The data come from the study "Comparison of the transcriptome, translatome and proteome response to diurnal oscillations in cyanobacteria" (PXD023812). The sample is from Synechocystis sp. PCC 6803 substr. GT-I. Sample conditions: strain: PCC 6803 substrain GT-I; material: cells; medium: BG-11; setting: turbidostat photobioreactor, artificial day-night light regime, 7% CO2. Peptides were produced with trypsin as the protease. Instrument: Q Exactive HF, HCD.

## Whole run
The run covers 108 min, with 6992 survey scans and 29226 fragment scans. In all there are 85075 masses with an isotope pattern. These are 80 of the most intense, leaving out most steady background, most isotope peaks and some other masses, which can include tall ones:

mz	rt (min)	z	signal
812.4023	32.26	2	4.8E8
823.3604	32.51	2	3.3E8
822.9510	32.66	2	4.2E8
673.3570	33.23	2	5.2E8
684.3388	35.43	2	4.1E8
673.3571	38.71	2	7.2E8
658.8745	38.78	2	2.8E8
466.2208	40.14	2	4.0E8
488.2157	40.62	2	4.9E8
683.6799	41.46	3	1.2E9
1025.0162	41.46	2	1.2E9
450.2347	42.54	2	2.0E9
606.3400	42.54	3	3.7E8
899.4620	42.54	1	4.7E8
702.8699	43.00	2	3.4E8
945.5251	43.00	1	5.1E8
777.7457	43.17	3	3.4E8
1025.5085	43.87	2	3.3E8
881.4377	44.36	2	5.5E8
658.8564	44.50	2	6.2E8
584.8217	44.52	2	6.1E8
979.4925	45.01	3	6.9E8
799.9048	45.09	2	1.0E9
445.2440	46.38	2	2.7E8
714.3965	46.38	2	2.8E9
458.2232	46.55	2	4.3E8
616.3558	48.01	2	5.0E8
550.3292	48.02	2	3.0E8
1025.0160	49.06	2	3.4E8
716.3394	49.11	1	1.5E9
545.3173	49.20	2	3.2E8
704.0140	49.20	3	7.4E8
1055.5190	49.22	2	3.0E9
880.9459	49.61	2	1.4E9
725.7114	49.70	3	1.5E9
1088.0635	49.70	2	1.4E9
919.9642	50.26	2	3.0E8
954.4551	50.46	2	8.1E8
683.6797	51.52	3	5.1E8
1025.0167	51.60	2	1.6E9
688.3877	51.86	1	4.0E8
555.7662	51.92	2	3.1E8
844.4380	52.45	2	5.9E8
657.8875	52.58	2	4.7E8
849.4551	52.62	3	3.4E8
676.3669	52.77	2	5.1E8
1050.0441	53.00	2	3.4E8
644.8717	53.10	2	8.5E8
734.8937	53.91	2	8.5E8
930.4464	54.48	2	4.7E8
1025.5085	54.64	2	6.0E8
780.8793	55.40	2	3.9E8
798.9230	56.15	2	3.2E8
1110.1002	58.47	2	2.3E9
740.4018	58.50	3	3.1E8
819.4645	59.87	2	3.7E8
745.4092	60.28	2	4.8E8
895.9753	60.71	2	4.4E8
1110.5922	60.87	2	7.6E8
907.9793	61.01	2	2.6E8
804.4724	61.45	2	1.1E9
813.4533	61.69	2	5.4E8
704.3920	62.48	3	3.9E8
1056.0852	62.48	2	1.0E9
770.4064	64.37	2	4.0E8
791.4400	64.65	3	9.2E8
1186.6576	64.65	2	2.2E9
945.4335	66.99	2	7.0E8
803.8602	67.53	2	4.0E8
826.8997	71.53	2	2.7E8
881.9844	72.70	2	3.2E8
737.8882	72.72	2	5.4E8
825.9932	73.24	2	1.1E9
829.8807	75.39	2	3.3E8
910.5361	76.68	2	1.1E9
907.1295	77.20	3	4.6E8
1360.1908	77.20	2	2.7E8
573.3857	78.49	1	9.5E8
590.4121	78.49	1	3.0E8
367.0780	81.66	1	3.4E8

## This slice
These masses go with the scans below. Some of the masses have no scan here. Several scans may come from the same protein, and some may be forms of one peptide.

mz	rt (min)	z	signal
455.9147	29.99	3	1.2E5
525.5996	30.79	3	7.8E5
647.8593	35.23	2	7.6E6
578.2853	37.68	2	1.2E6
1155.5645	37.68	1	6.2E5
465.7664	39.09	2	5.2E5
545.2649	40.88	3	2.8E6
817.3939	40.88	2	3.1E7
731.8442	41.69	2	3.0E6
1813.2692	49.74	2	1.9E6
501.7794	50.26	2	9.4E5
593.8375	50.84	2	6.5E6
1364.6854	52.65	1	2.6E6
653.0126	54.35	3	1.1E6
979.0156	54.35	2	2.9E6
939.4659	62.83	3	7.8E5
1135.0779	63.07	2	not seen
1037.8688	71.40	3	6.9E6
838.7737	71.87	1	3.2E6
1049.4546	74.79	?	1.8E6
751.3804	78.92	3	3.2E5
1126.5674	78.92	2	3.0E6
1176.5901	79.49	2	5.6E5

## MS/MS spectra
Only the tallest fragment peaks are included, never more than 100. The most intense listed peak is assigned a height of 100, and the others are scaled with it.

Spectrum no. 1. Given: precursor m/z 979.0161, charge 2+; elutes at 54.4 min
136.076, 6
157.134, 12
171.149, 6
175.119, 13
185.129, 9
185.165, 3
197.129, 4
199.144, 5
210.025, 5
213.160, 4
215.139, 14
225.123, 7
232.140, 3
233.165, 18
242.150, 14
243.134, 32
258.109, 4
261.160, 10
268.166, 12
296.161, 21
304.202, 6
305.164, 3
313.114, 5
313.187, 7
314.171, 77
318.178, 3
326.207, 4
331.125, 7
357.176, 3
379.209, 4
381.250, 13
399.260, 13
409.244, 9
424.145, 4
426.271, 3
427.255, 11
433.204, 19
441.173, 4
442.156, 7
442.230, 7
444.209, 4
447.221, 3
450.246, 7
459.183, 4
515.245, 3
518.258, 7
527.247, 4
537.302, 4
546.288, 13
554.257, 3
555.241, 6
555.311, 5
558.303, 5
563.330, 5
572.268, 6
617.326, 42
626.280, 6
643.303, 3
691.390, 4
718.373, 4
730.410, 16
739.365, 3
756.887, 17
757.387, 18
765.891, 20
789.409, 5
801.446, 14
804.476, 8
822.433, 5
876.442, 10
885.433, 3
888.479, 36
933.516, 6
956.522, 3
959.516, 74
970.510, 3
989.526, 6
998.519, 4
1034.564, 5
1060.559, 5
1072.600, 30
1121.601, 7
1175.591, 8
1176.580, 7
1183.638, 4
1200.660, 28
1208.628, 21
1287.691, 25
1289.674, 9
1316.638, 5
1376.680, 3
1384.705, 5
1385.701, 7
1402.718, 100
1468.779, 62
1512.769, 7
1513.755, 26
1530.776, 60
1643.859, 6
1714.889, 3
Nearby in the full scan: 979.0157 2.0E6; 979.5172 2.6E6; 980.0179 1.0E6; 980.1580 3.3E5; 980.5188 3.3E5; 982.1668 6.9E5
ID: ELAIQN[Deamidated]SQIASAIALEER (confidence 99%)
From: Flotillin family inner membrane protein sll1021 (sll1021, P72929)
Matched peaks: [(157.134, "int LA-CO"), (175.119, "y1"), (185.129, "int LA"), (215.139, "a2"), (225.123, "b2-H2O"), (242.150, "int IQ"), (243.134, "b2"), (296.161, "b3-H2O"), (313.114, "int QN[Deamidated]S-H2O"), (313.187, "int AIQ"), (314.171, "b3"), (331.125, "int QN[Deamidated]S"), (357.176, "int IQN[Deamidated]"), (399.260, "a4"), (409.244, "b4-H2O"), (426.271, "int LAIQ"), (427.255, "b4"), (433.204, "y3"), (444.209, "int IQN[Deamidated]S"), (459.183, "int QN[Deamidated]SQ"), (537.302, "b5-H2O"), (546.288, "y4"), (555.311, "b5"), (617.326, "y5"), (730.410, "y6"), (739.365, "b7-H2O"), (756.887, "y14-H2O++"), (757.387, "y14-H2O++ M+1"), (765.891, "y14++"), (801.446, "y7"), (822.433, "y15++"), (885.433, "b8"), (888.479, "y8"), (959.516, "y9"), (970.510, "parent-NH3++"), (998.519, "b9"), (1072.600, "y10"), (1183.638, "y11-NH3"), (1200.660, "y11"), (1287.691, "y12"), (1384.705, "y13-H2O"), (1385.701, "y13-NH3"), (1402.718, "y13"), (1512.769, "y14-H2O"), (1513.755, "y14-NH3"), (1530.776, "y14"), (1643.859, "y15"), (1714.889, "y16")]

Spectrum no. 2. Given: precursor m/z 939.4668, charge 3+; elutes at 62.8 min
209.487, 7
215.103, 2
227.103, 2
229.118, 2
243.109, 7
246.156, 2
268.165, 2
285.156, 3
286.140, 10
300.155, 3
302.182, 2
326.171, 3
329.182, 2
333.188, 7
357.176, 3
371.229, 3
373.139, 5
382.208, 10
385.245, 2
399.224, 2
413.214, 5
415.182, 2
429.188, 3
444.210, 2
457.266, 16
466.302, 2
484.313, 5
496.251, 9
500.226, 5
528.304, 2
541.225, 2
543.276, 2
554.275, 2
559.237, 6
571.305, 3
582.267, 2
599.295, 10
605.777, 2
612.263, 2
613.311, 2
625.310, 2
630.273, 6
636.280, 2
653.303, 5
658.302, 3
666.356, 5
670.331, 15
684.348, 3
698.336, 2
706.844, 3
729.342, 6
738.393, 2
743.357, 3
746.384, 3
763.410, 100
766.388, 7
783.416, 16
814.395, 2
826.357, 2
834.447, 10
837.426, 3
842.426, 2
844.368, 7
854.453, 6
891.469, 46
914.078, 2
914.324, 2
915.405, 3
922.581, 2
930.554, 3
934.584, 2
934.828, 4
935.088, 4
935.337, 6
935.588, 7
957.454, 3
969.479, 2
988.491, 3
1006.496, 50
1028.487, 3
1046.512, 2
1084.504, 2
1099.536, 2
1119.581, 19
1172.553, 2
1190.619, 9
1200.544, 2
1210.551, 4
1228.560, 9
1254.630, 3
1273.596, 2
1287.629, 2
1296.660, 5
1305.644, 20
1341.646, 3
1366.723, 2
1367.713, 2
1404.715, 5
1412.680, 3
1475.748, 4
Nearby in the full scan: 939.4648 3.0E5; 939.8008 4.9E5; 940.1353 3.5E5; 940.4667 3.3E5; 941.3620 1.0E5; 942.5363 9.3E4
ID: AVNQWAIADDSGLAVDALDGAPGLYSAR (confidence 99%)
From: dITP/XTP pyrophosphatase (slr0402, P74432)
Matched peaks: [(215.103, "int VD"), (229.118, "int LD"), (243.109, "int NQ"), (246.156, "y2"), (268.165, "int PGL"), (285.156, "b3"), (286.140, "int AVD"), (300.155, "int IAD"), (329.182, "int SGLA"), (333.188, "y3"), (357.176, "int AVDA"), (382.208, "y7++"), (399.224, "int LAVD"), (413.214, "b4"), (415.182, "int IADD"), (429.188, "int NQW"), (496.251, "y4"), (500.226, "int NQWA"), (582.267, "b5-NH3"), (599.295, "b5"), (653.303, "b6-NH3"), (666.356, "y6"), (670.331, "b6"), (746.384, "y7-NH3"), (763.410, "y7"), (766.388, "b7-NH3"), (783.416, "b7"), (834.447, "y8"), (837.426, "b8-NH3"), (854.453, "b8"), (891.469, "y9"), (969.479, "b9"), (988.491, "y10-H2O"), (1006.496, "y10"), (1084.504, "b10"), (1119.581, "y11"), (1190.619, "y12"), (1210.551, "b12-H2O"), (1228.560, "b12"), (1287.629, "y13-H2O"), (1305.644, "y13"), (1341.646, "b13"), (1404.715, "y14"), (1412.680, "b14"), (1475.748, "y15")]

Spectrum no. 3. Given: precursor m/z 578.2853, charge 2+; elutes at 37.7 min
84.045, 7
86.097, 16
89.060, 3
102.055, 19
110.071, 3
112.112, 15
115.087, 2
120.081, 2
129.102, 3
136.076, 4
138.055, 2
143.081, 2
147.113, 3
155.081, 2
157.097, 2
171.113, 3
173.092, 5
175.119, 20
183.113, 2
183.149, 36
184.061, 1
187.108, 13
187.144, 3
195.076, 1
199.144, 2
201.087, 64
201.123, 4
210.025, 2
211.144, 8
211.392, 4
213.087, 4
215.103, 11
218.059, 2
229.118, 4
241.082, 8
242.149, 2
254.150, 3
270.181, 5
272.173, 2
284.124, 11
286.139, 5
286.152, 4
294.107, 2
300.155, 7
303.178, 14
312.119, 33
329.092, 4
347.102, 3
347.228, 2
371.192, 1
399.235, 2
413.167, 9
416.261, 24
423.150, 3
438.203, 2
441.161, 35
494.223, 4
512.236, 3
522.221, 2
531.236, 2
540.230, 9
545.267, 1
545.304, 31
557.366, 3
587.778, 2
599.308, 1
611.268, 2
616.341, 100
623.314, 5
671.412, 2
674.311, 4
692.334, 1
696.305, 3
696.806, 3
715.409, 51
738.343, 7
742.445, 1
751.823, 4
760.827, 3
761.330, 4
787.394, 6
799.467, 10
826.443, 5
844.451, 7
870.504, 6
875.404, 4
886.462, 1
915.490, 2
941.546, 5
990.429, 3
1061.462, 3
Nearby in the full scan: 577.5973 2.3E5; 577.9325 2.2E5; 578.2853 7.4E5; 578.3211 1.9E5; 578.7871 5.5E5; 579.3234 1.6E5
ID: [Gln->pyro-Glu]-QEAEVAEIQR (confidence 99%)
From: Flotillin family inner membrane protein sll1021 (sll1021, P72929)
Matched peaks: [(84.045, "a1"), (86.097, "L/I immonium"), (102.055, "E immonium"), (171.113, "int VA"), (173.092, "int EA-CO"), (175.119, "y1"), (201.087, "int EA"), (201.123, "int EV-CO"), (213.087, "a2"), (229.118, "int EV"), (241.082, "b2"), (242.149, "int IQ"), (284.124, "a3"), (286.152, "y2-NH3"), (294.107, "b3-H2O"), (300.155, "int AEV"), (303.178, "y2"), (312.119, "b3"), (371.192, "int EIQ"), (399.235, "y3-NH3"), (413.167, "a4"), (416.261, "y3"), (423.150, "b4-H2O"), (441.161, "b4"), (512.236, "a5"), (522.221, "b5-H2O"), (540.230, "b5"), (545.304, "y4"), (611.268, "b6"), (616.341, "y5"), (715.409, "y6"), (826.443, "y7-H2O"), (844.451, "y7"), (915.490, "y8")]
Looks chimeric with: VGLVLESGEPR (2+), giving b2 157.097, b3 270.181, y2 272.173, y5 545.267, y6 674.311, y7 787.394, y8 886.462

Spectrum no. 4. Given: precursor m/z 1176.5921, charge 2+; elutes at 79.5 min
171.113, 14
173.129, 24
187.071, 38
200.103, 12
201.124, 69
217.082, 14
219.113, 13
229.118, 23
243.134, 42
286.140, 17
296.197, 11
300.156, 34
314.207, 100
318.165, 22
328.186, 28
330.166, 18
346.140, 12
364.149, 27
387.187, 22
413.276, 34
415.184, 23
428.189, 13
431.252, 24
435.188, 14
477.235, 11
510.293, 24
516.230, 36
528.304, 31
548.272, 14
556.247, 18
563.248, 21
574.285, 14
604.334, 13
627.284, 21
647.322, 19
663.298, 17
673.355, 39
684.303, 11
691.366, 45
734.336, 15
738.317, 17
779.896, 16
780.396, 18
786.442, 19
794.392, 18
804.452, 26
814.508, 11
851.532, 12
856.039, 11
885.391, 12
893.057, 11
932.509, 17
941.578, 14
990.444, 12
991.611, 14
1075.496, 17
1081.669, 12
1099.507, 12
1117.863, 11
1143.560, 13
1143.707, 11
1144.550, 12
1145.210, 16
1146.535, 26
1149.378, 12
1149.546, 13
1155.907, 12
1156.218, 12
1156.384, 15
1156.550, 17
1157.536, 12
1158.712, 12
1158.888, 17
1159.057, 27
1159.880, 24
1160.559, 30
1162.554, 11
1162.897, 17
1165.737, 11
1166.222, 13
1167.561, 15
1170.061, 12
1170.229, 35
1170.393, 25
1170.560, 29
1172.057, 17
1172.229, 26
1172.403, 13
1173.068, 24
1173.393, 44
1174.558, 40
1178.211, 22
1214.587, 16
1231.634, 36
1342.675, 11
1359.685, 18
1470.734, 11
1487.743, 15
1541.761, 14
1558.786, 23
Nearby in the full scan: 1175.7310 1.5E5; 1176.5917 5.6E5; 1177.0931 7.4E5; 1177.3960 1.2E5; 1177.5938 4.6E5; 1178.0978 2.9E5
ID: SILVDYLQNNAQQAFTDLGEL (confidence 99%)
From: Slr0306 protein (slr0306, Q55910)
Matched peaks: [(173.129, "a2"), (201.124, "b2"), (243.134, "y2-H2O"), (286.140, "int DLG"), (296.197, "b3-H2O"), (300.156, "y3-H2O"), (314.207, "b3"), (318.165, "y3"), (328.186, "int LVD"), (330.166, "int TDL"), (346.140, "int FTD-H2O"), (364.149, "int FTD"), (387.187, "int TDLG"), (413.276, "b4"), (415.184, "int DLGE"), (428.189, "int QNNA"), (431.252, "y4"), (435.188, "int AFTD"), (477.235, "int FTDL"), (510.293, "b5-H2O"), (528.304, "b5"), (647.322, "y6"), (673.355, "b6-H2O"), (691.366, "b6"), (786.442, "b7-H2O"), (794.392, "y7"), (804.452, "b7"), (932.509, "b8"), (1143.560, "b10-NH3"), (1231.634, "b11"), (1342.675, "b12-NH3"), (1359.685, "b12"), (1470.734, "b13-NH3"), (1487.743, "b13"), (1541.761, "b14-NH3"), (1558.786, "b14")]

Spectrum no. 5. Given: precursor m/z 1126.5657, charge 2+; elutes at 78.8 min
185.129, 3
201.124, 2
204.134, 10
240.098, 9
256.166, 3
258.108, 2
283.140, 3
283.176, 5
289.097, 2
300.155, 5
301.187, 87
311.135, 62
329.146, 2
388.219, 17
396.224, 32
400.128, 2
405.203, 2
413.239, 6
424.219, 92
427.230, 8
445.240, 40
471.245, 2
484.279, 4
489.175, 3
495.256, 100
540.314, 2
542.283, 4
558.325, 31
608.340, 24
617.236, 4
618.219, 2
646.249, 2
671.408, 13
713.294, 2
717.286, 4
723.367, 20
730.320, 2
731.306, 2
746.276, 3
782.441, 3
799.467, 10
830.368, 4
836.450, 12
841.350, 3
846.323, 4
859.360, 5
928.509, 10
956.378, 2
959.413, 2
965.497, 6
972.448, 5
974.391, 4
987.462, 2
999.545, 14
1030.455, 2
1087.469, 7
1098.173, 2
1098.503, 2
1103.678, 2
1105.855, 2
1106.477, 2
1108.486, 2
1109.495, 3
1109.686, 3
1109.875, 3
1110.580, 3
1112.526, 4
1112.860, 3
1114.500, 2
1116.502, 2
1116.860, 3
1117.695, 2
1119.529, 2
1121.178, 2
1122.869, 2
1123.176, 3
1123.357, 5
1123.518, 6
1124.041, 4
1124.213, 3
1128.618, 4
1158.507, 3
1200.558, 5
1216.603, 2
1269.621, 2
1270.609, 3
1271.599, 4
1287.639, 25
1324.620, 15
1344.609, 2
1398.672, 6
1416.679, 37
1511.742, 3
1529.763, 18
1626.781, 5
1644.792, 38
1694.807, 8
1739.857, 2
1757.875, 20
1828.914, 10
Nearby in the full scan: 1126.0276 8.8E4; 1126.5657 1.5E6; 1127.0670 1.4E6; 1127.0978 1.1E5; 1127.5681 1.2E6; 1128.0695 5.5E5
ID: [Gln->pyro-Glu]-QQALALDIEC[Carbamidomethyl]QAEQILGSPGK (confidence 99%)
From: Universal stress protein Slr1101 (slr1101, P72745)
Matched peaks: [(185.129, "int AL"), (204.134, "y2"), (240.098, "b2"), (256.166, "int ALA"), (258.108, "int EQ"), (283.140, "a3"), (283.176, "y3-H2O"), (289.097, "int C[Carbamidomethyl]Q"), (300.155, "int ALD"), (301.187, "y3"), (311.135, "b3"), (329.146, "int QAE"), (388.219, "y4"), (396.224, "a4"), (413.239, "int LALD"), (424.219, "b4"), (427.230, "y5-H2O"), (445.240, "y5"), (471.245, "int LDIE"), (484.279, "int EQIL"), (489.175, "int EC[Carbamidomethyl]QA"), (495.256, "b5"), (540.314, "y6-H2O"), (558.325, "y6"), (608.340, "b6"), (671.408, "y7"), (723.367, "b7"), (782.441, "y8-NH3"), (799.467, "y8"), (836.450, "b8"), (928.509, "y9"), (965.497, "b9"), (999.545, "y10"), (1110.580, "y11-NH3"), (1269.621, "y12-H2O"), (1270.609, "y12-NH3"), (1287.639, "y12"), (1324.620, "b12"), (1398.672, "y13-H2O"), (1416.679, "y13"), (1511.742, "y14-H2O"), (1529.763, "y14"), (1626.781, "y15-H2O"), (1644.792, "y15"), (1694.807, "b15"), (1739.857, "y16-H2O"), (1757.875, "y16"), (1828.914, "y17")]

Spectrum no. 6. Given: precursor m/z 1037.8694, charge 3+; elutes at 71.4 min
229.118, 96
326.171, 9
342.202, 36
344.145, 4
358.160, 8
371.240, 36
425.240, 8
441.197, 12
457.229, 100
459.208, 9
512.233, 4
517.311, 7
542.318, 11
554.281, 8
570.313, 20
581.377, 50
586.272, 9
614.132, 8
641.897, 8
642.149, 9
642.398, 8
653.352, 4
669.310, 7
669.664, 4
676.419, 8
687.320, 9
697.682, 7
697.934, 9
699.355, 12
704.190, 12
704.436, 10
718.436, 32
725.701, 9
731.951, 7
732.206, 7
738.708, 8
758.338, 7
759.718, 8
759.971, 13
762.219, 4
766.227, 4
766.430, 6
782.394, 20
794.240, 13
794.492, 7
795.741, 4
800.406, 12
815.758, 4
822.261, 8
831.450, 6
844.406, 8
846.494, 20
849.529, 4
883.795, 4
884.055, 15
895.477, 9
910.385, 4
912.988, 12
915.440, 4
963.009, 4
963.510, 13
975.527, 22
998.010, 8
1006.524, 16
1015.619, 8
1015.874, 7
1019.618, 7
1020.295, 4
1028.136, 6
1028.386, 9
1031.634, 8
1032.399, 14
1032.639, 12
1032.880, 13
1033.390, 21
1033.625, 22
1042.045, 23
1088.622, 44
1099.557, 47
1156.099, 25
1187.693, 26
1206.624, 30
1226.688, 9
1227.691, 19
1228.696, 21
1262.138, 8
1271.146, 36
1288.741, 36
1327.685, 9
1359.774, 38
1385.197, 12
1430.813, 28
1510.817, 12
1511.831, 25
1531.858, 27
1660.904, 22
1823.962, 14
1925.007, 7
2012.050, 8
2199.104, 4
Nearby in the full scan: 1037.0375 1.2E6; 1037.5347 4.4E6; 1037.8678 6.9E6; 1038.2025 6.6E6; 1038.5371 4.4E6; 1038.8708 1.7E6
ID: DLLDIETIDASTYETAATVLEQHPIPVR with an M+1 precursor (confidence 99%)
From: Uncharacterized protein (sll7090, Q6ZEA8)
Matched peaks: [(229.118, "b2"), (342.202, "b3"), (358.160, "int DIE"), (371.240, "y3"), (457.229, "b4"), (459.208, "int DIET"), (542.318, "a5"), (570.313, "b5"), (581.377, "y5"), (699.355, "b6"), (718.436, "y6"), (766.430, "y14++"), (782.394, "b7-H2O"), (800.406, "b7"), (846.494, "y7"), (895.477, "b8-H2O"), (963.009, "y17++"), (963.510, "y17++ M+1"), (998.010, "y18-NH3++"), (1006.524, "y18++"), (1042.045, "y19++"), (1088.622, "y9"), (1099.557, "b10"), (1156.099, "y21++"), (1187.693, "y10"), (1206.624, "y22++"), (1262.138, "y23-H2O++"), (1271.146, "y23++"), (1288.741, "y11"), (1327.685, "y24++"), (1359.774, "y12"), (1385.197, "y25++"), (1430.813, "y13"), (1531.858, "y14"), (1660.904, "y15"), (1823.962, "y16"), (1925.007, "y17"), (2012.050, "y18")]

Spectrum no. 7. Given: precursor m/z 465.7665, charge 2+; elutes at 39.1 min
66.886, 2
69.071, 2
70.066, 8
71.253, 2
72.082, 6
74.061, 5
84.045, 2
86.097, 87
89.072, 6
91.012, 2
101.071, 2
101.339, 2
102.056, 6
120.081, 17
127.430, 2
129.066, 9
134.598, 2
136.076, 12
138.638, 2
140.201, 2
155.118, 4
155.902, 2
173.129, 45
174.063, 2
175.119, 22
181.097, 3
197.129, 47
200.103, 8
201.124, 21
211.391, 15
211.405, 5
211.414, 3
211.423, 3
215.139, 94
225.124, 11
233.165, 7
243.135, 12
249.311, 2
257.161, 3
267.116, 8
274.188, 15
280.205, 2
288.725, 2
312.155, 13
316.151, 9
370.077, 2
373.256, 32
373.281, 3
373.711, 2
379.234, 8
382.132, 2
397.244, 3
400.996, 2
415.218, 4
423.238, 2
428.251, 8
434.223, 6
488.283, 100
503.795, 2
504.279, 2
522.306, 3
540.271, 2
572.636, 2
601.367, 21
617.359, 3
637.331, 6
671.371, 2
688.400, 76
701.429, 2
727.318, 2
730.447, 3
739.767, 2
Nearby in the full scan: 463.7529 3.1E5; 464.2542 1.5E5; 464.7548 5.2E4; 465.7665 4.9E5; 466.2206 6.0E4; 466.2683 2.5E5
ID: EISIDVVR (confidence 99%)
From: Flotillin family inner membrane protein sll1021 (sll1021, P72929)
Matched peaks: [(72.082, "V immonium"), (84.045, "E-H2O immonium"), (86.097, "L/I immonium"), (102.056, "a1"), (173.129, "int IS-CO"), (175.119, "y1"), (201.124, "int IS"), (215.139, "a2"), (225.124, "b2-H2O"), (243.135, "b2"), (257.161, "y2-NH3"), (274.188, "y2"), (312.155, "b3-H2O"), (316.151, "int SID"), (373.256, "y3"), (415.218, "int SIDV"), (488.283, "y4"), (540.271, "b5-H2O"), (601.367, "y5"), (671.371, "y6-NH3"), (688.400, "y6")]

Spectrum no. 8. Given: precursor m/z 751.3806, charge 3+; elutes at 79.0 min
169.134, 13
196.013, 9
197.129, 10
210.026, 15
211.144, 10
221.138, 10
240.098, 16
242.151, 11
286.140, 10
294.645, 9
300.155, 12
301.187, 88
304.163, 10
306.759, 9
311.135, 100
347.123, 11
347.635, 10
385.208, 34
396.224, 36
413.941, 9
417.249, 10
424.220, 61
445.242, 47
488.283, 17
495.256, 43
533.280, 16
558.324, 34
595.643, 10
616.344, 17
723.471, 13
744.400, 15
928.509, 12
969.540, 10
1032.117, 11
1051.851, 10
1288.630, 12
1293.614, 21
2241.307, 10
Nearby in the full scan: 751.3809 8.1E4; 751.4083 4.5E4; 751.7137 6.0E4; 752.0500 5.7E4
Same neutral mass as scan 5, at another charge and at about the same time. Shared peaks include scan 5's b2, b3, b4, b5, y3, y5, y6 and y9.
ID: [Gln->pyro-Glu]-QQALALDIEC[Carbamidomethyl]QAEQILGSPGK (confidence 90%)
From: Universal stress protein Slr1101 (slr1101, P72745)
Matched peaks: [(240.098, "b2"), (242.151, "int QI"), (300.155, "int ALD"), (301.187, "y3"), (311.135, "b3"), (396.224, "a4"), (424.220, "b4"), (445.242, "y5"), (495.256, "b5"), (558.324, "y6"), (928.509, "y9")]

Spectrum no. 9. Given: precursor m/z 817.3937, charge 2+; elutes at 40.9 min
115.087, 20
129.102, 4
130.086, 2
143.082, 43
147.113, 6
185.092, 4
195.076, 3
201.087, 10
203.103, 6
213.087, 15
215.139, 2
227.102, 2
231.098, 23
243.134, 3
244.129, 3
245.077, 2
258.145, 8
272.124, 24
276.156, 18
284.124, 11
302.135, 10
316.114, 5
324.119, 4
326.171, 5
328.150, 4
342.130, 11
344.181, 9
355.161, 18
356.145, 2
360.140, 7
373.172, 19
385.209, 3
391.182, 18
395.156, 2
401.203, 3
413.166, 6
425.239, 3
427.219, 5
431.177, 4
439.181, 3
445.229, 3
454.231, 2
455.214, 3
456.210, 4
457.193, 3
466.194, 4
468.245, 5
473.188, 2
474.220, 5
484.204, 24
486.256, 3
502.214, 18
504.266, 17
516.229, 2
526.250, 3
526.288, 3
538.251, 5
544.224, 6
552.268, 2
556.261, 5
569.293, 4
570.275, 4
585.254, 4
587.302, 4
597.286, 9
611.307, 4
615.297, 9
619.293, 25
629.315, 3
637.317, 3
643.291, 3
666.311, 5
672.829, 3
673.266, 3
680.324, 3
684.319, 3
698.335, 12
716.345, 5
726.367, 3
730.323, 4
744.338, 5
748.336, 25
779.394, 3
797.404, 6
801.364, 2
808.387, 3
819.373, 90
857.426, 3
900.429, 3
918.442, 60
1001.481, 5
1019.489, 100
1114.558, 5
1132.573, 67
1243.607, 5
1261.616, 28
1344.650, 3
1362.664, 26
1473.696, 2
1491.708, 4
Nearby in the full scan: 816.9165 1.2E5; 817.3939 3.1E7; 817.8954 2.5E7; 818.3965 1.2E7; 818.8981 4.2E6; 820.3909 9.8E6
ID: AAETELTVAEDLDEK (confidence 99%)
From: Ssl0467 protein (ssl0467, P73875)
Matched peaks: [(115.087, "a2"), (129.102, "y1-H2O"), (130.086, "y1-NH3"), (143.082, "b2"), (147.113, "y1"), (201.087, "int AE"), (203.103, "int ET-CO"), (213.087, "int ET-H2O"), (215.139, "int LT"), (231.098, "int ET"), (243.134, "int EL"), (244.129, "a3"), (245.077, "int ED"), (258.145, "y2-H2O"), (272.124, "b3"), (276.156, "y2"), (284.124, "int AET-H2O"), (302.135, "int AET"), (316.114, "int AED"), (326.171, "int TEL-H2O"), (342.130, "int ETE-H2O"), (344.181, "int TEL"), (355.161, "b4-H2O"), (360.140, "int ETE"), (373.172, "b4"), (391.182, "y3"), (401.203, "int TVAE"), (431.177, "int AETE"), (445.229, "int TELT"), (473.188, "int EDLD"), (474.220, "a5"), (484.204, "b5-H2O"), (486.256, "y4-H2O"), (502.214, "b5"), (504.266, "y4"), (587.302, "a6"), (597.286, "b6-H2O"), (615.297, "b6"), (619.293, "y5"), (672.829, "y12-H2O++"), (698.335, "b7-H2O"), (716.345, "b7"), (730.323, "y6-H2O"), (748.336, "y6"), (797.404, "b8-H2O"), (801.364, "y7-H2O"), (808.387, "parent-H2O++"), (819.373, "y7"), (900.429, "y8-H2O"), (918.442, "y8"), (1001.481, "y9-H2O"), (1019.489, "y9"), (1114.558, "y10-H2O"), (1132.573, "y10"), (1243.607, "b12"), (1261.616, "y11"), (1344.650, "y12-H2O"), (1362.664, "y12"), (1473.696, "y13-H2O"), (1491.708, "y13")]

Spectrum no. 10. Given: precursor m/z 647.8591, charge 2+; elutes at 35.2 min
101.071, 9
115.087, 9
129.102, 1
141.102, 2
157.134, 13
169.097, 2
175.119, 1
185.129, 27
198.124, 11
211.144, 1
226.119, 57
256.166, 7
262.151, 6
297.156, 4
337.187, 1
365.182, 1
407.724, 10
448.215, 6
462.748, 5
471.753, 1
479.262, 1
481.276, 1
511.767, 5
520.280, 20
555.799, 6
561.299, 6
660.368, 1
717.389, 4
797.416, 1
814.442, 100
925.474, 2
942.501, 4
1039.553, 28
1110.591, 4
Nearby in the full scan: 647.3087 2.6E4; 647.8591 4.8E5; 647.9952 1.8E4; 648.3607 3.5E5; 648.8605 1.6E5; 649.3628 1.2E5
ID: ALAPQPGVLGESR (confidence 99%)
From: Flotillin family inner membrane protein sll1021 (sll1021, P72929)
Matched peaks: [(101.071, "Q immonium"), (141.102, "int AP-CO"), (157.134, "a2"), (169.097, "int AP"), (175.119, "y1"), (185.129, "b2"), (198.124, "int PQ-CO"), (226.119, "int PQ"), (256.166, "b3"), (262.151, "y2"), (297.156, "int APQ"), (407.724, "y8++"), (448.215, "y4"), (462.748, "y9-H2O++"), (471.753, "y9++"), (479.262, "int PQPGV"), (481.276, "b5"), (511.767, "y10-NH3++"), (520.280, "y10++"), (555.799, "y11++"), (561.299, "y5"), (660.368, "y6"), (717.389, "y7"), (797.416, "y8-NH3"), (814.442, "y8"), (925.474, "y9-NH3"), (942.501, "y9"), (1039.553, "y10"), (1110.591, "y11")]

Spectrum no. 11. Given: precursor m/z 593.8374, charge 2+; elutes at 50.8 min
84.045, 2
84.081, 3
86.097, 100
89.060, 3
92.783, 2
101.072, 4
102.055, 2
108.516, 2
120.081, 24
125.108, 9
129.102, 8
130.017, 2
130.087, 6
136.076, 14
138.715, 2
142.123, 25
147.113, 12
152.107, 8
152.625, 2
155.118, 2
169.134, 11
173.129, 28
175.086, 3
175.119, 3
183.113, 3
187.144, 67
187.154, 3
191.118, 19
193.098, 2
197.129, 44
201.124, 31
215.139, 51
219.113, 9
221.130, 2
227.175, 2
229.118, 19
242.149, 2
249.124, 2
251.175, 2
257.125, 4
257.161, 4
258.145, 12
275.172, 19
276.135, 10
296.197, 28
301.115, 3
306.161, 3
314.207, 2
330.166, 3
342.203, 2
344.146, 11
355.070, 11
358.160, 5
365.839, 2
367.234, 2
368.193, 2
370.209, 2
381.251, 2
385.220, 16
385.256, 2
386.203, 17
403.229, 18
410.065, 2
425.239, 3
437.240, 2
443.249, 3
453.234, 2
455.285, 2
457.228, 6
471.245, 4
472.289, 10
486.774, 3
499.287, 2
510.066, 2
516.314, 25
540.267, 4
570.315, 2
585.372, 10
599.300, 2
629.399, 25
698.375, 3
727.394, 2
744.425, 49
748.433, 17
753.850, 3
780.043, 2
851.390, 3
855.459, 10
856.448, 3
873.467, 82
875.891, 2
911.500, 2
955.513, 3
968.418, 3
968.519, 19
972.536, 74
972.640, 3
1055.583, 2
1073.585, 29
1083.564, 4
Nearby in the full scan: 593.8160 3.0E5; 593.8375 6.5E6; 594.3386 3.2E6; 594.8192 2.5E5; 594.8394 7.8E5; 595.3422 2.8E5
ID: LTVEDLLQQK (confidence 99%)
From: Slr0086 protein (slr0086, Q55807)
Matched peaks: [(84.045, "E-H2O immonium"), (84.081, "K-NH3 immonium"), (86.097, "L/I immonium"), (101.072, "Q immonium"), (102.055, "E immonium"), (129.102, "y1-H2O"), (130.087, "y1-NH3"), (147.113, "y1"), (173.129, "int TV-CO"), (183.113, "int TV-H2O"), (187.144, "a2"), (197.129, "b2-H2O"), (201.124, "int TV"), (215.139, "b2"), (227.175, "int LL"), (229.118, "int VE"), (242.149, "int LQ"), (257.125, "int QQ"), (257.161, "y2-H2O"), (258.145, "y2-NH3"), (275.172, "y2"), (296.197, "b3-H2O"), (314.207, "b3"), (330.166, "int TVE"), (342.203, "int DLL"), (344.146, "int VED"), (358.160, "int EDL"), (370.209, "int LQQ"), (385.220, "y3-H2O"), (386.203, "y3-NH3"), (403.229, "y3"), (425.239, "b4-H2O"), (437.240, "y7++"), (443.249, "b4"), (457.228, "int VEDL"), (471.245, "int EDLL"), (486.774, "y8++"), (499.287, "y4-NH3"), (516.314, "y4"), (540.267, "b5-H2O"), (629.399, "y5"), (727.394, "y6-NH3"), (744.425, "y6"), (855.459, "y7-H2O"), (856.448, "y7-NH3"), (873.467, "y7"), (955.513, "y8-NH3"), (972.536, "y8"), (1055.583, "y9-H2O"), (1073.585, "y9")]

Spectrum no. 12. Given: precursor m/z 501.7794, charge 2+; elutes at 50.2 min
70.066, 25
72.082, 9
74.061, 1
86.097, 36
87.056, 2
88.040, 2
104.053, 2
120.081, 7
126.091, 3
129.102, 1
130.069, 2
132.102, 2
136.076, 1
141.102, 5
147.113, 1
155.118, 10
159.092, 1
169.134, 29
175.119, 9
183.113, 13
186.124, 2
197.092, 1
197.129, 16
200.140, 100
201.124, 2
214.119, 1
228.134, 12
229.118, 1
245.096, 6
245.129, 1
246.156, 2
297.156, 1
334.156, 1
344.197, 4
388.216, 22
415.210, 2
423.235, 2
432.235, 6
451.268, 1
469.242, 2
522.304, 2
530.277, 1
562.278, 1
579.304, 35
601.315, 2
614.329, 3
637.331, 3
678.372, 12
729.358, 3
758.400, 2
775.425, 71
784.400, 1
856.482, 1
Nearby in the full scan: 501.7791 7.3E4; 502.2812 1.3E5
ID: NIPVFWAR (confidence 99%)
From: N(1)-aminopropylagmatine ureohydrolase (speB1, P72703)
Matched peaks: [(70.066, "P immonium"), (72.082, "V immonium"), (86.097, "L/I immonium"), (87.056, "a1"), (120.081, "F immonium"), (159.092, "W immonium"), (169.134, "int PV-CO"), (175.119, "y1"), (197.129, "int PV"), (200.140, "a2"), (228.134, "b2"), (246.156, "y2"), (334.156, "int FW"), (344.197, "int PVF"), (388.216, "y6++"), (415.210, "y3-NH3"), (432.235, "y3"), (530.277, "int PVFW"), (562.278, "y4-NH3"), (579.304, "y4"), (601.315, "int PVFWA"), (678.372, "y5"), (758.400, "y6-NH3"), (775.425, "y6")]

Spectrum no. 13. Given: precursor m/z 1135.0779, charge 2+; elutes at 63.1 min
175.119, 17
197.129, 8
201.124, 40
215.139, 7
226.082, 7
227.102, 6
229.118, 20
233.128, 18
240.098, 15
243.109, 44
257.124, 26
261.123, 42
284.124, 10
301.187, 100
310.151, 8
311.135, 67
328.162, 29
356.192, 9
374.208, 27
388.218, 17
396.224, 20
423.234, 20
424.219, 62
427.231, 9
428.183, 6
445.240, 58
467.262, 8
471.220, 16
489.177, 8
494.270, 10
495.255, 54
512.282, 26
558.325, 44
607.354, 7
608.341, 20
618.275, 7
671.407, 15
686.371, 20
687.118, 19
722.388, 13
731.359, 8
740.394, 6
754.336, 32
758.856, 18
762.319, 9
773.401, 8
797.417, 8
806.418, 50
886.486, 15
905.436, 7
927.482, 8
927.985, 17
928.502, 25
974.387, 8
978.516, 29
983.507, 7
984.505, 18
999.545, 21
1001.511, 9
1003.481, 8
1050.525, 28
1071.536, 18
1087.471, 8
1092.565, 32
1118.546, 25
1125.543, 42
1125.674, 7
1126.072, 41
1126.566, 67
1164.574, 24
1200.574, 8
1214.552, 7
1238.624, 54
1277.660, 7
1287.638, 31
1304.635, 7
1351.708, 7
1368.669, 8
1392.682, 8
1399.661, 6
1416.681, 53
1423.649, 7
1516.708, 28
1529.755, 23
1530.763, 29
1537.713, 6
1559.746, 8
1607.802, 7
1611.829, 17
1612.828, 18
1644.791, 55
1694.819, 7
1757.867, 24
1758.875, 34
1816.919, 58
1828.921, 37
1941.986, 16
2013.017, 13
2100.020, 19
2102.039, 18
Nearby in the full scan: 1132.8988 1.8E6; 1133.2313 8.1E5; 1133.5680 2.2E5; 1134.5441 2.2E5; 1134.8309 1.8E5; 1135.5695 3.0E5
Relative to scan 8, this peptide measures about 17.02 Da heavier. Shared peaks include that scan's y3, y5, y6 and y9. Shifted by that mass: scan 8's b2 to 257.124, b3 to 328.162, b5 to 512.282.
ID: QQALALDIEC[Carbamidomethyl]QAEQILGSPGK (confidence 99%)
From: Universal stress protein Slr1101 (slr1101, P72745)
Matched peaks: [(201.124, "int LD-CO"), (229.118, "int LD"), (240.098, "b2-NH3"), (257.124, "b2"), (301.187, "y3"), (310.151, "b3-H2O"), (311.135, "b3-NH3"), (328.162, "b3"), (388.218, "y4"), (423.234, "b4-H2O"), (424.219, "b4-NH3"), (427.231, "y5-H2O"), (445.240, "y5"), (489.177, "int EC[Carbamidomethyl]QA"), (494.270, "b5-H2O"), (495.255, "b5-NH3"), (512.282, "b5"), (558.325, "y6"), (607.354, "b6-H2O"), (608.341, "b6-NH3"), (671.407, "y7"), (722.388, "b7-H2O"), (740.394, "b7"), (928.502, "y9"), (999.545, "y10"), (1126.072, "parent-H2O++"), (1126.566, "parent-NH3++"), (1287.638, "y12"), (1399.661, "y13-NH3"), (1416.681, "y13"), (1529.755, "y14"), (1530.763, "y14 M+1"), (1644.791, "y15"), (1694.819, "b15-NH3"), (1757.867, "y16"), (1758.875, "y16 M+1"), (1828.921, "y17"), (1941.986, "y18"), (2013.017, "y19")]

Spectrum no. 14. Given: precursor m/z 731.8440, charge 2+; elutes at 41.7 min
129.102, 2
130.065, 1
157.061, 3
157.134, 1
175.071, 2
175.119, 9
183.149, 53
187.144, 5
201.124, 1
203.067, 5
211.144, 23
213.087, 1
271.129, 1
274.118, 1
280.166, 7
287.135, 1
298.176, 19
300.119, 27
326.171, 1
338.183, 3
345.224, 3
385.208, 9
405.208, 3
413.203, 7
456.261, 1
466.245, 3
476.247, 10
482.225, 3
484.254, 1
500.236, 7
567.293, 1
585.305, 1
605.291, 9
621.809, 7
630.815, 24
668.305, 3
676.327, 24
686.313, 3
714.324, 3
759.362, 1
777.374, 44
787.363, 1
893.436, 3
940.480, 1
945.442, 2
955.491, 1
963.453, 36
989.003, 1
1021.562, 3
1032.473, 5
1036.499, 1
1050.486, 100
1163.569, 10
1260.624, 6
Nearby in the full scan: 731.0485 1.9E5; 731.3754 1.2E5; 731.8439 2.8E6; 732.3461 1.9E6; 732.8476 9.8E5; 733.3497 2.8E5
ID: SDPISWTAEATER (confidence 99%)
From: Protochlorophillide reductase 57 kD subunit (bchB, P73480)
Matched peaks: [(175.071, "a2"), (175.119, "y1"), (183.149, "int PI-CO"), (201.124, "int IS"), (203.067, "b2"), (211.144, "int PI"), (213.087, "int DP"), (274.118, "int SW"), (280.166, "int PIS-H2O"), (287.135, "y2-NH3"), (298.176, "int PIS"), (300.119, "b3"), (326.171, "int DPI"), (385.208, "a4"), (405.208, "y3"), (413.203, "b4"), (476.247, "y4"), (484.254, "int PISW"), (500.236, "b5"), (585.305, "int PISWT"), (605.291, "y5"), (621.809, "y11-H2O++"), (630.815, "y11++"), (668.305, "b6-H2O"), (676.327, "y6"), (686.313, "b6"), (759.362, "y7-H2O"), (777.374, "y7"), (787.363, "b7"), (945.442, "y8-H2O"), (963.453, "y8"), (1032.473, "y9-H2O"), (1050.486, "y9"), (1163.569, "y10"), (1260.624, "y11")]

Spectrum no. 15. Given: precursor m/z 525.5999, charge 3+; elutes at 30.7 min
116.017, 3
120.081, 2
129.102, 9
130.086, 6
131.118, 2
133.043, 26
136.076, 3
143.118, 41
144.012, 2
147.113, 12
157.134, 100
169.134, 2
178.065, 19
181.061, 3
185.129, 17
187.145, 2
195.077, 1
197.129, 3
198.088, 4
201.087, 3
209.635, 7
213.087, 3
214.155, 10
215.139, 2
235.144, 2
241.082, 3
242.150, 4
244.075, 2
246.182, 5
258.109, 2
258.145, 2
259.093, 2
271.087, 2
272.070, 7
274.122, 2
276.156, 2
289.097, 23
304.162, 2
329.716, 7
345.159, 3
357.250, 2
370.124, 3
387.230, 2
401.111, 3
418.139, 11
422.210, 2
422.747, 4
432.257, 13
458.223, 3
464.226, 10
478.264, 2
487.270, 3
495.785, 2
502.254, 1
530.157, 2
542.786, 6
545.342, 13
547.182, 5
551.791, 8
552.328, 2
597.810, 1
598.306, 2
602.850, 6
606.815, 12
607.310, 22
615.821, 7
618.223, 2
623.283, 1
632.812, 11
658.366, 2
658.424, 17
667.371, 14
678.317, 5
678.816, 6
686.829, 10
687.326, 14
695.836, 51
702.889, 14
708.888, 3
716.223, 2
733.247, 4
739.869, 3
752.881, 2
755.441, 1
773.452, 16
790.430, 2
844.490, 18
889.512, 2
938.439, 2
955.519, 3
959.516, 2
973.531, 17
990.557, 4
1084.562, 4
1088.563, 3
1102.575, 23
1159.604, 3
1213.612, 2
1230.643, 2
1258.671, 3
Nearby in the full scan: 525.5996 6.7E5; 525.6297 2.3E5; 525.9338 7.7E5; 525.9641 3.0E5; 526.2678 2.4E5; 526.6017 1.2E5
ID: AIC[Carbamidomethyl]QEEADLIREK (confidence 99%)
From: N(1)-aminopropylagmatine ureohydrolase (speB1, P72703)
Matched peaks: [(129.102, "y1-H2O"), (130.086, "y1-NH3"), (133.043, "C(cam) immonium"), (147.113, "y1"), (157.134, "a2"), (185.129, "b2"), (201.087, "int EA"), (241.082, "int EE-H2O"), (258.109, "int QE"), (258.145, "y2-H2O"), (259.093, "int EE"), (274.122, "int IC[Carbamidomethyl]"), (276.156, "y2"), (289.097, "int C[Carbamidomethyl]Q"), (329.716, "y5++"), (345.159, "b3"), (387.230, "y6++"), (418.139, "int C[Carbamidomethyl]QE"), (422.747, "y7++"), (432.257, "y3"), (464.226, "y11+++"), (478.264, "y8-H2O++"), (487.270, "y8++"), (542.786, "y9-H2O++"), (545.342, "y4"), (547.182, "int C[Carbamidomethyl]QEE"), (551.791, "y9++"), (606.815, "y10-H2O++"), (607.310, "y10-NH3++"), (615.821, "y10++"), (658.424, "y5"), (686.829, "y11-H2O++"), (687.326, "y11-NH3++"), (695.836, "y11++"), (755.441, "y6-H2O"), (773.452, "y6"), (844.490, "y7"), (955.519, "y8-H2O"), (973.531, "y8"), (1084.562, "y9-H2O"), (1102.575, "y9"), (1213.612, "y10-NH3"), (1230.643, "y10")]

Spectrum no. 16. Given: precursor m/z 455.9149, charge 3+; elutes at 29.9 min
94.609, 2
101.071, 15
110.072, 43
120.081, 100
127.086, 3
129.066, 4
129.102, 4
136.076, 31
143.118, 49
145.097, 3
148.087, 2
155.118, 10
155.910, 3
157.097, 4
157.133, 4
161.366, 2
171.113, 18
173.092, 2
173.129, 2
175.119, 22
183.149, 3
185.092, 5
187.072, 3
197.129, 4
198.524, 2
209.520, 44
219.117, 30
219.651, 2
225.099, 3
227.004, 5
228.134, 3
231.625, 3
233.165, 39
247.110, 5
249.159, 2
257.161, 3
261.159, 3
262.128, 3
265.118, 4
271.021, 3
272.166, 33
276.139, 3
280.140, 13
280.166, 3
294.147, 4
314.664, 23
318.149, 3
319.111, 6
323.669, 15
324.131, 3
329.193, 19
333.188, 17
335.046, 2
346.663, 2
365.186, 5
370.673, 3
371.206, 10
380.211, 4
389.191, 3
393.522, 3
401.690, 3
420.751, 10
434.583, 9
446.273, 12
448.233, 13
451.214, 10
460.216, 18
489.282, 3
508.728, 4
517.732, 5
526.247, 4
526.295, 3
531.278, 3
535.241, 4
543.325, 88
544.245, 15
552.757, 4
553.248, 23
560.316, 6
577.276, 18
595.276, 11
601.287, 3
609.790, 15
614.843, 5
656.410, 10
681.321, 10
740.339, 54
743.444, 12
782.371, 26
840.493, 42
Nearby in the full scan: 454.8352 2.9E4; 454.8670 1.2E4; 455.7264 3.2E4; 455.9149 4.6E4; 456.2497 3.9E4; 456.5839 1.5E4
ID: M[Oxidation]VAAHPSLPLGTR (confidence 99%)
From: Uncharacterized protein ssl3177 (ssl3177, P73455)
Matched peaks: [(110.072, "H immonium"), (175.119, "y1"), (219.117, "a2"), (247.110, "b2"), (272.166, "y5++"), (280.140, "int AAH"), (318.149, "b3"), (333.188, "y3"), (346.663, "b7-H2O++"), (420.751, "y8++"), (434.583, "parent-CH4SO+++"), (446.273, "y4"), (489.282, "y9++"), (526.247, "b5"), (526.295, "y5-NH3"), (543.325, "y5"), (560.316, "y11++"), (656.410, "y6"), (743.444, "y7"), (840.493, "y8")]

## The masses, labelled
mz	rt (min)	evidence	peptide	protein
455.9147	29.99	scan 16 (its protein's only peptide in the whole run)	M[Oxidation]VAAHPSLPLGTR	ssl3177 (rests on one peptide)
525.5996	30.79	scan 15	AIC[Carbamidomethyl]QEEADLIREK	speB1
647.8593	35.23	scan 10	ALAPQPGVLGESR	sll1021
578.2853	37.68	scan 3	[Gln->pyro-Glu]-QEAEVAEIQR	sll1021
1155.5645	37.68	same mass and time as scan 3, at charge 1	[Gln->pyro-Glu]-QEAEVAEIQR	sll1021
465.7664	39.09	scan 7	EISIDVVR	sll1021
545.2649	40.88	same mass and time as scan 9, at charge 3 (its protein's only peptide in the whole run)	AAETELTVAEDLDEK	Ssl0467 protein (P73875) (rests on one peptide)
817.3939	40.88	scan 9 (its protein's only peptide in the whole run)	AAETELTVAEDLDEK	Ssl0467 protein (P73875) (rests on one peptide)
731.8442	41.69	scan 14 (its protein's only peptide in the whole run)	SDPISWTAEATER	bchB (rests on one peptide)
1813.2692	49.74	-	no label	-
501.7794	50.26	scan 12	NIPVFWAR	speB1
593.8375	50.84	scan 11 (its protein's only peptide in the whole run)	LTVEDLLQQK	Slr0086 protein (Q55807) (rests on one peptide)
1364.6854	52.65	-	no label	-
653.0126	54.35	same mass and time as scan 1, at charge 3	ELAIQN[Deamidated]SQIASAIALEER	sll1021
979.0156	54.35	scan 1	ELAIQN[Deamidated]SQIASAIALEER	sll1021
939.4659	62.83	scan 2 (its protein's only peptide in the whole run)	AVNQWAIADDSGLAVDALDGAPGLYSAR	slr0402 (rests on one peptide)
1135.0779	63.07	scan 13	QQALALDIEC[Carbamidomethyl]QAEQILGSPGK	slr1101
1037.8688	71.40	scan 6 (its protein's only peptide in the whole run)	DLLDIETIDASTYETAATVLEQHPIPVR with an M+1 precursor	Uncharacterized protein (Q6ZEA8) (rests on one peptide)
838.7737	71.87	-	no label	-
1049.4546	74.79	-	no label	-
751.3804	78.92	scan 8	[Gln->pyro-Glu]-QQALALDIEC[Carbamidomethyl]QAEQILGSPGK	slr1101
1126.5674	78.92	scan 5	[Gln->pyro-Glu]-QQALALDIEC[Carbamidomethyl]QAEQILGSPGK	slr1101
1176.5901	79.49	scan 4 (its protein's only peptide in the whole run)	SILVDYLQNNAQQAFTDLGEL	Slr0306 protein (Q55910) (rests on one peptide)

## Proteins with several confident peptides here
- Scans 1, 3, 7 and 10: 4 peptides of Flotillin family inner membrane protein sll1021 (sll1021, P72929). These scans cover residues 129-136, 366-383, 396-405 and 574-586 of its 673 residues.
- Scans 12 and 15: 2 peptides of N(1)-aminopropylagmatine ureohydrolase (speB1, P72703). These scans cover residues 182-202 of its 306 residues.